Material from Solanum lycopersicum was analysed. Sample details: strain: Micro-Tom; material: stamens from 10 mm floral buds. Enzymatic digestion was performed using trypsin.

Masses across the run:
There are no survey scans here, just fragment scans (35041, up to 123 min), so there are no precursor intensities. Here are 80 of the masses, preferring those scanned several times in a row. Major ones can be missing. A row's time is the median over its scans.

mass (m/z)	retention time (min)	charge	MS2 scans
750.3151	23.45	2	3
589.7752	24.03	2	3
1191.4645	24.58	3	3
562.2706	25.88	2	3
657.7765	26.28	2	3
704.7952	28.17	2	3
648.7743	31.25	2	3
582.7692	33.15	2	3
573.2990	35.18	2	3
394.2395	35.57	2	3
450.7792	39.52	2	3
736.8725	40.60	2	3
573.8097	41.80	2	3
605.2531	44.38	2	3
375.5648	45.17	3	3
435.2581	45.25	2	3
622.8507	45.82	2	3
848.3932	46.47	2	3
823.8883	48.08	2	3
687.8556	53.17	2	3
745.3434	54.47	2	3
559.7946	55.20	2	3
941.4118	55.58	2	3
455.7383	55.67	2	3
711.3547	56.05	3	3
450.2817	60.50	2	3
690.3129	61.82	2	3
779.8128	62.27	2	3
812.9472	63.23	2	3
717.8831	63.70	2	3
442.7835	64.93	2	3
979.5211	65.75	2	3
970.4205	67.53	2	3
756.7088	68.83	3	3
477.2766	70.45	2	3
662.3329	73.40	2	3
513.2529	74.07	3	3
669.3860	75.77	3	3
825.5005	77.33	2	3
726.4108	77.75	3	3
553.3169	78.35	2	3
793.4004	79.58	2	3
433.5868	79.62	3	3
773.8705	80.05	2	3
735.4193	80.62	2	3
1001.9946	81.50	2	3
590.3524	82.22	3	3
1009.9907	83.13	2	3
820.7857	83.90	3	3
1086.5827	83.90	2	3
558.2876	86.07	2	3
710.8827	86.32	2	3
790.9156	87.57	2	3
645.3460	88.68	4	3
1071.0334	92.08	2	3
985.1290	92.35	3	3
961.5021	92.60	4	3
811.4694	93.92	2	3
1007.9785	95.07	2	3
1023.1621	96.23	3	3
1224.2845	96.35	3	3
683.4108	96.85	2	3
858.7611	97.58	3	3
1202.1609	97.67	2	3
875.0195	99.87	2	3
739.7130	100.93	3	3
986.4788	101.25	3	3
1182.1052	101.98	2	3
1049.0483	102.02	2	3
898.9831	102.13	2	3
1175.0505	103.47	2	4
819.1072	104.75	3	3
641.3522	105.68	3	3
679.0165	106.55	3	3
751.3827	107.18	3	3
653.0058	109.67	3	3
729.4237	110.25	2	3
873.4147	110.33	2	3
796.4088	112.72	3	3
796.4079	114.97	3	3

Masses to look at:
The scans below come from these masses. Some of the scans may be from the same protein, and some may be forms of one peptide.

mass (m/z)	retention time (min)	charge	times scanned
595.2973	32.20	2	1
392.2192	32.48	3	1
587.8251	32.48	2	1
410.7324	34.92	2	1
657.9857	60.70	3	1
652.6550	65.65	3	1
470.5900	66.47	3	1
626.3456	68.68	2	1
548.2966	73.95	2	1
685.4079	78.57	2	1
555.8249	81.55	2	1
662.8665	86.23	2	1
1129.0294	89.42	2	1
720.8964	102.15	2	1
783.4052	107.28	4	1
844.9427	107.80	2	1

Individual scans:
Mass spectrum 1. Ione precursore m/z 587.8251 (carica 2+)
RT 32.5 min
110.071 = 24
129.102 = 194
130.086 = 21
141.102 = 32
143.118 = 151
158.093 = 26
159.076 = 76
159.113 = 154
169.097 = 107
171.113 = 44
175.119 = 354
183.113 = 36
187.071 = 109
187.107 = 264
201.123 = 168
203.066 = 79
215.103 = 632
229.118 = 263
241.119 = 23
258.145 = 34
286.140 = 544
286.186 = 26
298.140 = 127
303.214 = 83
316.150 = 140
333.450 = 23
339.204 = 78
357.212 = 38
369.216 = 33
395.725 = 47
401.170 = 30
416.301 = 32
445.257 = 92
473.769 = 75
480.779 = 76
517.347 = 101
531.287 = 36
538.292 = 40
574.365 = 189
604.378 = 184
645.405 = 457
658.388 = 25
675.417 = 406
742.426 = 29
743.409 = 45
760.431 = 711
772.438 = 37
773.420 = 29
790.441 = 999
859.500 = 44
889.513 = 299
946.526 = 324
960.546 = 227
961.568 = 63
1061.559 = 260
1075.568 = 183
Match: IDSVDAGTIKR (firm, 99%)
Interpreted peaks:
- 158.09: y1-NH3
- 175.12: y1
- 201.12: a2
- 229.12: b2
- 286.14: internal VDA
- 286.19: y2-NH3
- 298.14: b3-H2O
- 303.21: y2
- 316.15: b3
- 416.30: y3
- 473.77: y9²⁺
- 517.35: y4
- 531.29: y10²⁺
- 574.37: y5
- 645.41: y6
- 742.43: y7-H2O
- 743.41: y7-NH3
- 760.43: y7
- 859.50: y8
- 946.53: y9
- 1061.56: y10

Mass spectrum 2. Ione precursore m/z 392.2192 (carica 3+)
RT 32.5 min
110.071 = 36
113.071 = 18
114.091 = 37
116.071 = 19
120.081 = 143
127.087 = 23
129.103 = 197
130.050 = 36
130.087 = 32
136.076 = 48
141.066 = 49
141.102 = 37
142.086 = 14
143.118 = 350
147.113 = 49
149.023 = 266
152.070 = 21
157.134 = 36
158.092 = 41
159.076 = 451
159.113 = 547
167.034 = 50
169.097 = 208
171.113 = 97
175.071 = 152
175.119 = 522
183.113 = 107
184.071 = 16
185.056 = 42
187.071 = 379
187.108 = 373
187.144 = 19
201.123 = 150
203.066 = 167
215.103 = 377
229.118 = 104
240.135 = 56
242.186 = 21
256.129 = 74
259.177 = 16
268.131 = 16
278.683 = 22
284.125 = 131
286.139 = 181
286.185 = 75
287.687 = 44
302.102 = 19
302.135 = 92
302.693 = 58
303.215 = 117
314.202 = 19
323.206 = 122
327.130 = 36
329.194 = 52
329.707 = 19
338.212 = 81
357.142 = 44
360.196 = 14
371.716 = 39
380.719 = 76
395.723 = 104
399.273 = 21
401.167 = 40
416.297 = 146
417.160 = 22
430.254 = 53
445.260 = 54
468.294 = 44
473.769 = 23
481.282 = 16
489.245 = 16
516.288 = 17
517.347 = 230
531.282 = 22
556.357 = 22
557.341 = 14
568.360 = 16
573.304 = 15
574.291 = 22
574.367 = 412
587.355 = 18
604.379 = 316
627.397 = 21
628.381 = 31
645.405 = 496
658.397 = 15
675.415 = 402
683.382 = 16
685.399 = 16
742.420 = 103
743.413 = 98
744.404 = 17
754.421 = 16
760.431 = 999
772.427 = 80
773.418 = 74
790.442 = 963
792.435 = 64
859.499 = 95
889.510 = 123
The same neutral mass as scan 1, at another charge and at about the same time. Shared peaks include that scan's y3, y4, y5, y6, y7, y8, y9²⁺ and y10²⁺.
Match: IDSVDAGTIKR (firm, 99%)
Interpreted peaks:
- 158.09: y1-NH3
- 175.12: y1
- 201.12: a2
- 229.12: b2
- 259.18: y4²⁺
- 278.68: y5-H2O²⁺
- 284.13: internal DSV-H2O
- 286.14: internal VDA
- 286.19: y2-NH3
- 287.69: y5²⁺
- 302.14: internal DSV
- 303.22: y2
- 314.20: y6-H2O²⁺
- 323.21: y6²⁺
- 371.72: y7-H2O²⁺
- 380.72: y7²⁺
- 399.27: y3-NH3
- 416.30: y3
- 417.16: internal DSVD
- 430.25: y8²⁺
- 473.77: y9²⁺
- 517.35: y4
- 531.28: y10²⁺
- 556.36: y5-H2O
- 557.34: y5-NH3
- 574.37: y5
- 627.40: y6-H2O
- 628.38: y6-NH3
- 645.41: y6
- 742.42: y7-H2O
- 760.43: y7
- 859.50: y8

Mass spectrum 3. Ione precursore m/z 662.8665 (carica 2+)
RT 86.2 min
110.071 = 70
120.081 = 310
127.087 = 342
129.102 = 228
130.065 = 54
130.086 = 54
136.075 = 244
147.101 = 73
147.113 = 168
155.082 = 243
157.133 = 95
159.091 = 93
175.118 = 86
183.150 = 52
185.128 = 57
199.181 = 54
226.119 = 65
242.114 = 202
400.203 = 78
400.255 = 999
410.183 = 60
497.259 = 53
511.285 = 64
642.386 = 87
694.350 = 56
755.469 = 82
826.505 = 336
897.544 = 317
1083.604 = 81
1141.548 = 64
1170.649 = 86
Match: GPSWAALLEPGVK (firm, 99%)
Interpreted peaks:
- 127.09: a2
- 129.10: y1-H2O
- 130.09: y1-NH3
- 147.11: y1
- 155.08: b2
- 157.13: internal AL-CO
- 159.09: imm W
- 185.13: internal AL
- 242.11: b3
- 400.26: y4
- 410.18: b4-H2O
- 511.29: y5-H2O
- 642.39: y6
- 755.47: y7
- 826.51: y8
- 897.54: y9
- 1083.60: y10
- 1170.65: y11

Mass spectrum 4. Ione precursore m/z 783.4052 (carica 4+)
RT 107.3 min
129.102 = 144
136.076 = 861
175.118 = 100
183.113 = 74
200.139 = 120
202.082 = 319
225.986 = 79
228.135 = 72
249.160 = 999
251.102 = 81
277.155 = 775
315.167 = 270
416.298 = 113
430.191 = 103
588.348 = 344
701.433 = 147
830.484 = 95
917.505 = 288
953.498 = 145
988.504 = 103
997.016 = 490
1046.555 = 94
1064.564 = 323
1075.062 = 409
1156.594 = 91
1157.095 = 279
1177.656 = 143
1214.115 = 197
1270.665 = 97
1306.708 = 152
Match: LYISNLDYGVSNEDIKELFSEIGDLKR (firm, 99%)
Interpreted peaks:
- 136.08: imm Y
- 175.12: y1
- 200.14: y3-NH3²⁺
- 202.08: internal SN
- 228.14: internal NL
- 249.16: a2
- 277.16: b2
- 315.17: internal ISN
- 416.30: y3
- 430.19: internal SNLD
- 588.35: y5
- 701.43: y6
- 830.48: y7
- 917.51: y8
- 953.50: y16²⁺
- 988.50: y17-NH3²⁺
- 997.02: y17²⁺
- 1046.56: y18²⁺
- 1064.56: y9
- 1075.06: y19²⁺
- 1156.59: y20²⁺
- 1177.66: y10
- 1214.12: y21²⁺
- 1270.67: y22²⁺
- 1306.71: y11

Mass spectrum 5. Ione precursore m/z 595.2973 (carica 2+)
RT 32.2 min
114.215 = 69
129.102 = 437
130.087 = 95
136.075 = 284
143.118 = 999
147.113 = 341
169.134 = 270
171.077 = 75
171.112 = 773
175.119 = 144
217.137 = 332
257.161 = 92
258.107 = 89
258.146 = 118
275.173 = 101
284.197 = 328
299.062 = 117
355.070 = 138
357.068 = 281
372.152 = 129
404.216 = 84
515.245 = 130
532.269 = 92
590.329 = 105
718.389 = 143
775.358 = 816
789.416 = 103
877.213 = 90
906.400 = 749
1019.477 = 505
Match: AVLMNEQEQK (firm, 99%)
Interpreted peaks:
- 129.10: y1-H2O
- 130.09: y1-NH3
- 143.12: a2
- 147.11: y1
- 171.11: b2
- 257.16: y2-H2O
- 258.11: internal EQ
- 258.15: y2-NH3
- 275.17: y2
- 284.20: b3
- 372.15: internal NEQ
- 404.22: y3
- 515.25: y4-NH3
- 532.27: y4
- 775.36: y6
- 906.40: y7
- 1019.48: y8

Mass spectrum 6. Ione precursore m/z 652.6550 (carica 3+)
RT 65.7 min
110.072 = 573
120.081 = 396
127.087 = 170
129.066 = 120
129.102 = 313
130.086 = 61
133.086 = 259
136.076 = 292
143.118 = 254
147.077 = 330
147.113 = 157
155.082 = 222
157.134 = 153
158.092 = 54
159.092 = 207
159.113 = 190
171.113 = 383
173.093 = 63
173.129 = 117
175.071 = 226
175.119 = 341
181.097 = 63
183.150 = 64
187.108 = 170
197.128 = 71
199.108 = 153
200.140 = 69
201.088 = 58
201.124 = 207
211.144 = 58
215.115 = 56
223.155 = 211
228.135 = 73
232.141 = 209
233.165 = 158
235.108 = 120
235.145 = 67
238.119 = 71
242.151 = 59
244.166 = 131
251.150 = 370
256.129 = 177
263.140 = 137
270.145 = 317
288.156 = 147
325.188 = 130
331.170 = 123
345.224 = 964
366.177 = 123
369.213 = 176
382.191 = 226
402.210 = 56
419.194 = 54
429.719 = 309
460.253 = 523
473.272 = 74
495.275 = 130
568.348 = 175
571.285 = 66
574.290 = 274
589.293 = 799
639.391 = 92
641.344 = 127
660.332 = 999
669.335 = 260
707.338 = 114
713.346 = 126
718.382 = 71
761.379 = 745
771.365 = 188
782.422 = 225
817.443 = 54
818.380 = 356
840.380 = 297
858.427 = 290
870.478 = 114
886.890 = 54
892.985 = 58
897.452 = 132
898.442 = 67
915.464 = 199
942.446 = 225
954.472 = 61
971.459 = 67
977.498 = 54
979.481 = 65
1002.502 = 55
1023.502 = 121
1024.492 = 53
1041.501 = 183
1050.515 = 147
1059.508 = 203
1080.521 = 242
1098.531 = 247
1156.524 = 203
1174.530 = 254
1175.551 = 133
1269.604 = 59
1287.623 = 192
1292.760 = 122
Match: SSLMLHIDGSGPTAEDIGR (firm, 99%)
Interpreted peaks:
- 110.07: imm H
- 127.09: internal GP-CO
- 143.12: internal IG-CO
- 147.08: a2
- 155.08: internal GP
- 158.09: y1-NH3
- 171.11: internal IG
- 173.09: internal TA
- 173.13: internal SL-CO
- 175.07: b2
- 175.12: y1
- 181.10: internal PT-H2O
- 199.11: internal PT
- 201.09: internal AE
- 201.12: internal SL
- 215.12: y2-NH3
- 223.16: internal LH-CO
- 232.14: y2
- 238.12: internal GPT-H2O
- 251.15: internal LH
- 256.13: internal GPT
- 270.15: b3-H2O
- 288.16: b3
- 345.22: y3
- 366.18: internal HID
- 382.19: internal MLH
- 419.19: b4
- 429.72: y8²⁺
- 460.25: y4
- 495.28: internal LMLH
- 571.29: y5-H2O
- 589.29: y5
- 641.34: a6
- 660.33: y6
- 669.34: b6
- 761.38: y7
- 782.42: b7
- 858.43: y8
- 897.45: b8
- 915.46: y9
- 954.47: b9
- 1023.50: b10-H2O
- 1041.50: b10
- 1059.51: y11
- 1080.52: b11-H2O
- 1098.53: b11
- 1156.52: y12-H2O
- 1174.53: y12
- 1269.60: y13-H2O
- 1287.62: y13

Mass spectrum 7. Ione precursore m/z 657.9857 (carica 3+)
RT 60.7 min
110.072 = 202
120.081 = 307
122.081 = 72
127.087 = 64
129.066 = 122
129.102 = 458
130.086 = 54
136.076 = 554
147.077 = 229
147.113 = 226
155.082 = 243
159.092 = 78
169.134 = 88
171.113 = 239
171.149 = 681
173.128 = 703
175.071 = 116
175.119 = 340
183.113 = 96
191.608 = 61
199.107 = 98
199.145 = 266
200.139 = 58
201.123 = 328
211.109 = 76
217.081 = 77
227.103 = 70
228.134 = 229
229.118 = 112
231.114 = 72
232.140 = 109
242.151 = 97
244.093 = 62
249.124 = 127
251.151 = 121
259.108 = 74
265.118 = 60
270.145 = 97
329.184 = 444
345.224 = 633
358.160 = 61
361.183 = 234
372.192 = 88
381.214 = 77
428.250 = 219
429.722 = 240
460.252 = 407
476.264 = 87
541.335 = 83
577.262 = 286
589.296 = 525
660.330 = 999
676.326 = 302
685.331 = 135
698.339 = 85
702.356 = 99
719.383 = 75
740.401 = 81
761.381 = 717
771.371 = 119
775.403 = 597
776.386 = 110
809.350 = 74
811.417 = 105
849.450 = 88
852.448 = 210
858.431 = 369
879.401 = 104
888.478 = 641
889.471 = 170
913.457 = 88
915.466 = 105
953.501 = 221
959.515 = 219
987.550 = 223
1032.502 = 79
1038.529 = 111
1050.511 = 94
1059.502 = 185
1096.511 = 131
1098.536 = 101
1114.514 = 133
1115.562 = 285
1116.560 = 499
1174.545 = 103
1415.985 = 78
Compared with scan 6, this peptide measures about 15.99 Da heavier. The peaks in common include that scan's y5, y6, y7, y8, y8²⁺, y9, y11 and y12. Shifted by that mass: that scan's b6 to 685.33, b8 to 913.46, b11 to 1114.51.
Match: SSLM[+15.9949]LHIDGSGPTAEDIGR (firm, 99%)
Interpreted peaks:
- 110.07: imm H
- 147.08: a2
- 175.07: b2
- 175.12: y1
- 232.14: y2
- 270.15: b3-H2O
- 345.22: y3
- 358.16: internal EDI
- 372.19: y7-H2O²⁺
- 429.72: y8²⁺
- 460.25: y4
- 589.30: y5
- 660.33: y6
- 685.33: b6
- 761.38: y7
- 849.45: b8-CH4SO
- 858.43: y8
- 913.46: b8
- 915.47: y9
- 1059.50: y11
- 1096.51: b11-H2O
- 1114.51: b11
- 1174.55: y12
Probable co-eluting peptide: SIQVIVVTDGER (2+), giving b2 201.12, b3 329.18, y3 361.18, b4 428.25, b5 541.34, y5 577.26, y6 676.33, y8 888.48, y9 987.55

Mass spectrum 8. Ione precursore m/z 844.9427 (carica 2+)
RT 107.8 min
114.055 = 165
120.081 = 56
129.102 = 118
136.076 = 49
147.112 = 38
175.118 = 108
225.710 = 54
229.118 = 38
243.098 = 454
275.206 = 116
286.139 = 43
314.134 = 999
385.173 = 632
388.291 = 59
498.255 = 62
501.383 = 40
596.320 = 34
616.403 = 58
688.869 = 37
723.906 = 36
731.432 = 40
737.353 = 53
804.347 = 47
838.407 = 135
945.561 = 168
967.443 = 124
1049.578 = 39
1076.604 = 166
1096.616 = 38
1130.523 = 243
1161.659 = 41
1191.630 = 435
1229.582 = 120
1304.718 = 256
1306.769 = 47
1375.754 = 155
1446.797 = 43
Match: [+42.0106]-AEAALDMTLDDLIKK (firm, 99%)
Interpreted peaks:
- 114.06: b1
- 129.10: y1-H2O
- 147.11: y1
- 229.12: internal LD
- 243.10: b2
- 275.21: y2
- 286.14: a3
- 314.13: b3
- 385.17: b4
- 388.29: y3
- 498.26: b5
- 501.38: y4
- 596.32: y10²⁺
- 616.40: y5
- 723.91: y13²⁺
- 731.43: y6
- 945.56: y8
- 1076.60: y9
- 1191.63: y10
- 1304.72: y11
- 1375.75: y12
- 1446.80: y13
Probable co-eluting peptide: VSSTETGVIFGNIVYETSNVFDR (3+), giving y1 175.12, y6 737.35, y7 838.41, y8 967.44, y10 1229.58

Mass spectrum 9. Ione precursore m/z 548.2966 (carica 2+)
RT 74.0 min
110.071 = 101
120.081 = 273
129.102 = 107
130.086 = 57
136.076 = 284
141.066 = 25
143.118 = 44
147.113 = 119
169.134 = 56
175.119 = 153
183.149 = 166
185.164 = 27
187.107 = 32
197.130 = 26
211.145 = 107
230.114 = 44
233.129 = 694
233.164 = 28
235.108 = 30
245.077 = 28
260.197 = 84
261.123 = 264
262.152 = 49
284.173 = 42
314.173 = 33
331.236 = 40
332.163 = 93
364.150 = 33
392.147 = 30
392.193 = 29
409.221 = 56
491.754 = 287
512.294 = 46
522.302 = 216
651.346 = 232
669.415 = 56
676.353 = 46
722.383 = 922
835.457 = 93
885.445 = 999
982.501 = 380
Match: IPYAELFSR (firm, 99%)
Interpreted peaks:
- 120.08: imm F
- 136.08: imm Y
- 175.12: y1
- 183.15: a2
- 211.15: b2
- 233.13: internal PY-CO
- 235.11: internal YA
- 261.12: internal PY
- 262.15: y2
- 314.17: internal AEL
- 332.16: internal PYA
- 364.15: internal YAE
- 392.19: y3-NH3
- 409.22: y3
- 491.75: y8²⁺
- 522.30: y4
- 651.35: y5
- 722.38: y6
- 885.45: y7
- 982.50: y8

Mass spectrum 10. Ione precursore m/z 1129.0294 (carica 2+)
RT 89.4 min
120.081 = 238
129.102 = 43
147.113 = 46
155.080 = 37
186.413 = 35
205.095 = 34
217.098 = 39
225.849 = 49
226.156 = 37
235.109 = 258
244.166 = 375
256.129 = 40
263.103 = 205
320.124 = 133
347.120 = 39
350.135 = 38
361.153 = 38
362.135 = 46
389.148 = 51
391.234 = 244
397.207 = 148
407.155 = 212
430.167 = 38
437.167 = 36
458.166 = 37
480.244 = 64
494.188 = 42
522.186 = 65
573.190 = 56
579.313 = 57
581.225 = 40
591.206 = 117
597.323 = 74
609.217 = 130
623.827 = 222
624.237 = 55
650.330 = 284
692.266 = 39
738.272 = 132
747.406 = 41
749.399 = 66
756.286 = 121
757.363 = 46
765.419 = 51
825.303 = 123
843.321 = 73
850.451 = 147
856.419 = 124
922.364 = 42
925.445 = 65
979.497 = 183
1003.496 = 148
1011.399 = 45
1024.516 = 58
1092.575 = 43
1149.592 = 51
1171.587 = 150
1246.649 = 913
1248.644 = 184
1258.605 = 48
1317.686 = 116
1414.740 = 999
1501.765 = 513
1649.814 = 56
Match: none found

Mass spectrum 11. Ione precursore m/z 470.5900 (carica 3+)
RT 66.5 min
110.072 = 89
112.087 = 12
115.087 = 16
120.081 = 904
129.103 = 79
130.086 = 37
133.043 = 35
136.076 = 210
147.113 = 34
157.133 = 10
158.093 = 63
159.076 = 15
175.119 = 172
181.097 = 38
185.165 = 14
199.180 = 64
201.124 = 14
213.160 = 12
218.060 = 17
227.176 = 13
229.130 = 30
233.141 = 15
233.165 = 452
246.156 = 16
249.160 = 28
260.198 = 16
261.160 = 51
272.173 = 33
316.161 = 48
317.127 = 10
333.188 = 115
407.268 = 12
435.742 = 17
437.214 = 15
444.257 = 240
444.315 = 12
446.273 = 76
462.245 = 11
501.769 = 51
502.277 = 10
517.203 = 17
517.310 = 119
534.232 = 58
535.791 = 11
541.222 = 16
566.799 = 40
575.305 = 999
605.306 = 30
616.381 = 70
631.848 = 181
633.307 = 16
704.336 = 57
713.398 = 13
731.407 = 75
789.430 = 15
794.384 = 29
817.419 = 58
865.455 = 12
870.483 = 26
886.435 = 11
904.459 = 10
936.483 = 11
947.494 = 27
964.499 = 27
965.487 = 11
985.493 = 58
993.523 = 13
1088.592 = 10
Match: FIFDRDVAISAR (firm, 99%)
Interpreted peaks:
- 112.09: imm R-NH3
- 120.08: imm F
- 158.09: y1-NH3
- 159.08: internal SA
- 175.12: y1
- 201.12: internal IS
- 229.13: y2-NH3
- 233.17: a2
- 246.16: y2
- 261.16: b2
- 316.16: y3-NH3
- 333.19: y3
- 435.74: y8-NH3²⁺
- 444.26: y8²⁺
- 446.27: y4
- 501.77: y9²⁺
- 517.31: y5
- 534.23: internal FDRD
- 575.31: y10²⁺
- 616.38: y6
- 631.85: y11²⁺
- 713.40: y7-H2O
- 731.41: y7
- 794.38: b6
- 870.48: y8-NH3
- 964.50: b8

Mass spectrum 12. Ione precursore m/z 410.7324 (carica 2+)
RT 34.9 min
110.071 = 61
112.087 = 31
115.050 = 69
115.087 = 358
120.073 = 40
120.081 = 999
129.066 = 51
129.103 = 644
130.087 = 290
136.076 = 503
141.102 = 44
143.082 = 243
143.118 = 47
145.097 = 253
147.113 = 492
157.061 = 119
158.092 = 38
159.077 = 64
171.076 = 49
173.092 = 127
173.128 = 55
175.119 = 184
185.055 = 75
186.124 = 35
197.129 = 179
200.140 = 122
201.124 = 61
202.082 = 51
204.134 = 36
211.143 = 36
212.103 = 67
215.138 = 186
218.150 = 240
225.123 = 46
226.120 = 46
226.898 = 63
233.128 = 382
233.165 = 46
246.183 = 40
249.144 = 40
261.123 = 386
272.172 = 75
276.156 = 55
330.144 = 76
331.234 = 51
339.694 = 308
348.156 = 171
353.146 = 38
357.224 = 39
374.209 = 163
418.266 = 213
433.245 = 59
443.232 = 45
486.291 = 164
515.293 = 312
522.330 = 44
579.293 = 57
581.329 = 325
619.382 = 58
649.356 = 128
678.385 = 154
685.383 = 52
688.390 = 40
Match: AAPYSIAK (firm, 99%)
Interpreted peaks:
- 115.09: a2
- 129.10: y1-H2O
- 130.09: y1-NH3
- 136.08: imm Y
- 143.08: b2
- 147.11: y1
- 200.14: y2-H2O
- 201.12: y2-NH3
- 218.15: y2
- 330.14: internal PYS-H2O
- 331.23: y3
- 339.69: y6²⁺
- 348.16: internal PYS
- 418.27: y4
- 581.33: y5
- 678.39: y6

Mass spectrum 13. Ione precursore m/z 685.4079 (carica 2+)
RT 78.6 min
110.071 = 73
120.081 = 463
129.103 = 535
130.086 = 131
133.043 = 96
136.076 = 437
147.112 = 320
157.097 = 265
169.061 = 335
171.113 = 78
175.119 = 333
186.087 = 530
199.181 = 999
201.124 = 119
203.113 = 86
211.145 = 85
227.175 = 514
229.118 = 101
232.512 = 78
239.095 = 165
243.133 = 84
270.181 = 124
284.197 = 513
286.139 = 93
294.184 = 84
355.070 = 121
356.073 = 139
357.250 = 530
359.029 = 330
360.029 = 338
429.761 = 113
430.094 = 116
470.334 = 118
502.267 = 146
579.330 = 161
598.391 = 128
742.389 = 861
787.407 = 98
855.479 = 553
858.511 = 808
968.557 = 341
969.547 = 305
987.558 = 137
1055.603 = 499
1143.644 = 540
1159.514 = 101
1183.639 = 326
Match: unassigned

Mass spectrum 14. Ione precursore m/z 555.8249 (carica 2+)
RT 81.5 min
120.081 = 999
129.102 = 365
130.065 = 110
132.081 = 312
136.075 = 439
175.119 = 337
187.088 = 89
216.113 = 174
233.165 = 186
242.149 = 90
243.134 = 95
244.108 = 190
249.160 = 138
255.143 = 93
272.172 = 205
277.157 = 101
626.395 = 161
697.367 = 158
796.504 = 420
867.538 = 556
Match: GWAGIQLIPR (firm, 99%)
Interpreted peaks:
- 175.12: y1
- 216.11: a2
- 242.15: internal IQ
- 244.11: b2
- 255.14: y2-NH3
- 272.17: y2
- 626.40: y5
- 796.50: y7
- 867.54: y8

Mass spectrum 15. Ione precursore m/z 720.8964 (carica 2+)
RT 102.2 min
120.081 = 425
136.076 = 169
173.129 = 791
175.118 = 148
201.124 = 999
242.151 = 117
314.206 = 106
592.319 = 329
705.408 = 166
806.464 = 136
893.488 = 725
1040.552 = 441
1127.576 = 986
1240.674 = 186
Match: SLLSFSTLFQAAR (firm, 99%)
Interpreted peaks:
- 120.08: imm F
- 173.13: a2
- 175.12: y1
- 201.12: b2
- 314.21: b3
- 592.32: y5
- 705.41: y6
- 806.46: y7
- 893.49: y8
- 1040.55: y9
- 1127.58: y10
- 1240.67: y11

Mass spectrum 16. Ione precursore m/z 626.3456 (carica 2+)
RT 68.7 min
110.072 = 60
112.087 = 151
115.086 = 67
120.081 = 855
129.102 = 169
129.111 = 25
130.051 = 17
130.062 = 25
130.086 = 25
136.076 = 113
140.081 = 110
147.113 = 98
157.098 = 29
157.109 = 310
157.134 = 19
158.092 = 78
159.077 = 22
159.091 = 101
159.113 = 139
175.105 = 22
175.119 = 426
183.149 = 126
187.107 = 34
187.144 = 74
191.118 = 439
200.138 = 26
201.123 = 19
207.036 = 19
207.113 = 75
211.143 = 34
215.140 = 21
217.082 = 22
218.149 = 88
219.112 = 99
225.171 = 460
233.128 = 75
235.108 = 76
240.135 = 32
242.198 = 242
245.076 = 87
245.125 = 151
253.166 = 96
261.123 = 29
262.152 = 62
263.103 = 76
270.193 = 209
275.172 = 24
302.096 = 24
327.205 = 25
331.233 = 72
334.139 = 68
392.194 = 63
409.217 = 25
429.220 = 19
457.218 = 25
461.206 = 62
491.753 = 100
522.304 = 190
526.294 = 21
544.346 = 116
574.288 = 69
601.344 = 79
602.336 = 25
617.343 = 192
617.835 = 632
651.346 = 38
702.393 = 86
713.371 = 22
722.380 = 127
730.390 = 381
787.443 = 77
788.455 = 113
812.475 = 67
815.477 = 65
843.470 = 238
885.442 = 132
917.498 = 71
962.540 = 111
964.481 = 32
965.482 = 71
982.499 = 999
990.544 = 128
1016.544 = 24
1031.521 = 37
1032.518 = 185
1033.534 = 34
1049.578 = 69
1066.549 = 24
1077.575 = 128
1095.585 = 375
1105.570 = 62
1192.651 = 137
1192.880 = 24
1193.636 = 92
Against scan 9, the neutral mass is about 156.10 Da heavier. Shared peaks include scan 9's y2, y3, y4, y5, y6, y7, y8 and y8²⁺.
Match: RIPYAELFSR (firm, 99%)
Interpreted peaks:
- 112.09: imm R-NH3
- 120.08: imm F
- 136.08: imm Y
- 157.11: y1-H2O
- 158.09: y1-NH3
- 175.12: y1
- 183.15: internal IP-CO
- 207.11: internal YA-CO
- 211.14: internal IP
- 233.13: internal PY-CO
- 235.11: internal YA
- 242.20: a2
- 245.13: y2-NH3
- 253.17: b2-NH3
- 261.12: internal PY
- 262.15: y2
- 270.19: b2
- 392.19: y3-NH3
- 409.22: y3
- 461.21: internal PYAE
- 491.75: y8²⁺
- 522.30: y4
- 574.29: internal PYAEL
- 601.34: b5
- 617.34: parent-H2O²⁺
- 617.84: parent-NH3²⁺
- 651.35: y5
- 702.39: a6
- 722.38: y6
- 730.39: b6
- 815.48: a7
- 843.47: b7
- 885.44: y7
- 964.48: y8-H2O
- 965.48: y8-NH3
- 982.50: y8
- 990.54: b8
- 1049.58: a9
- 1077.58: b9
- 1095.59: y9
Probable co-eluting peptide: AFDEGWGGVIAK (2+), giving y1 147.11, y2 218.15, b2 219.11, y3 331.23, b3 334.14, y6 544.35, y8 787.44, y10 1031.52

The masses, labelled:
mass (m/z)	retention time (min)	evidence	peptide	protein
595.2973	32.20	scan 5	AVLMNEQEQK	Prefoldin subunit 1 (A0A3Q7HC31)
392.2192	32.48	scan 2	IDSVDAGTIKR	mitochondrial processing peptidase (A0A3Q7GGP4)
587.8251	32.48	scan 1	IDSVDAGTIKR	mitochondrial processing peptidase (A0A3Q7GGP4)
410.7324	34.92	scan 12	AAPYSIAK	RRM domain-containing protein (A0A3Q7J201)
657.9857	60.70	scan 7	SSLM[+15.9949]LHIDGSGPTAEDIGR	mitochondrial processing peptidase (A0A3Q7GGP4)
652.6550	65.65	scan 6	SSLMLHIDGSGPTAEDIGR	mitochondrial processing peptidase (A0A3Q7GGP4)
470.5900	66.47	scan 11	FIFDRDVAISAR	mitochondrial processing peptidase (A0A3Q7GGP4)
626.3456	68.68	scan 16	RIPYAELFSR	mitochondrial processing peptidase (A0A3Q7GGP4)
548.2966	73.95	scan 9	IPYAELFSR	mitochondrial processing peptidase (A0A3Q7GGP4)
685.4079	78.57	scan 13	unknown	-
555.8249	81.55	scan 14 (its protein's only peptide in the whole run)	GWAGIQLIPR	Beta-fructofuranosidase (A0A3Q7HXS2) (rests on one peptide)
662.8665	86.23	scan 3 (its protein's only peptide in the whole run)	GPSWAALLEPGVK	Major facilitator superfamily (MFS) profile domain-containing protein (A0A3Q7G8Q4) (rests on one peptide)
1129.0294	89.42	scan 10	unknown	-
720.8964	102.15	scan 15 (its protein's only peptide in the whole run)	SLLSFSTLFQAAR	Uncharacterized protein (A0A3Q7IQG9) (rests on one peptide)
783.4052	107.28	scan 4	LYISNLDYGVSNEDIKELFSEIGDLKR	RRM domain-containing protein (A0A3Q7J201)
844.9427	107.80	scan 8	[+42.0106]-AEAALDMTLDDLIKK	RRM domain-containing protein (A0A3Q7J201)

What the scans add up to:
- Scans 1, 2, 6, 7, 9, 11 and 16: 5 peptides of mitochondrial processing peptidase (A0A3Q7GGP4). These scans cover residues 471-489, 497-517 and 522-533 of its 554 residues.
- Scans 4, 8 and 12: 3 peptides of RRM domain-containing protein (LOC101266904, A0A3Q7J201). These scans cover residues 2-16, 52-59 and 94-120 of its 251 residues.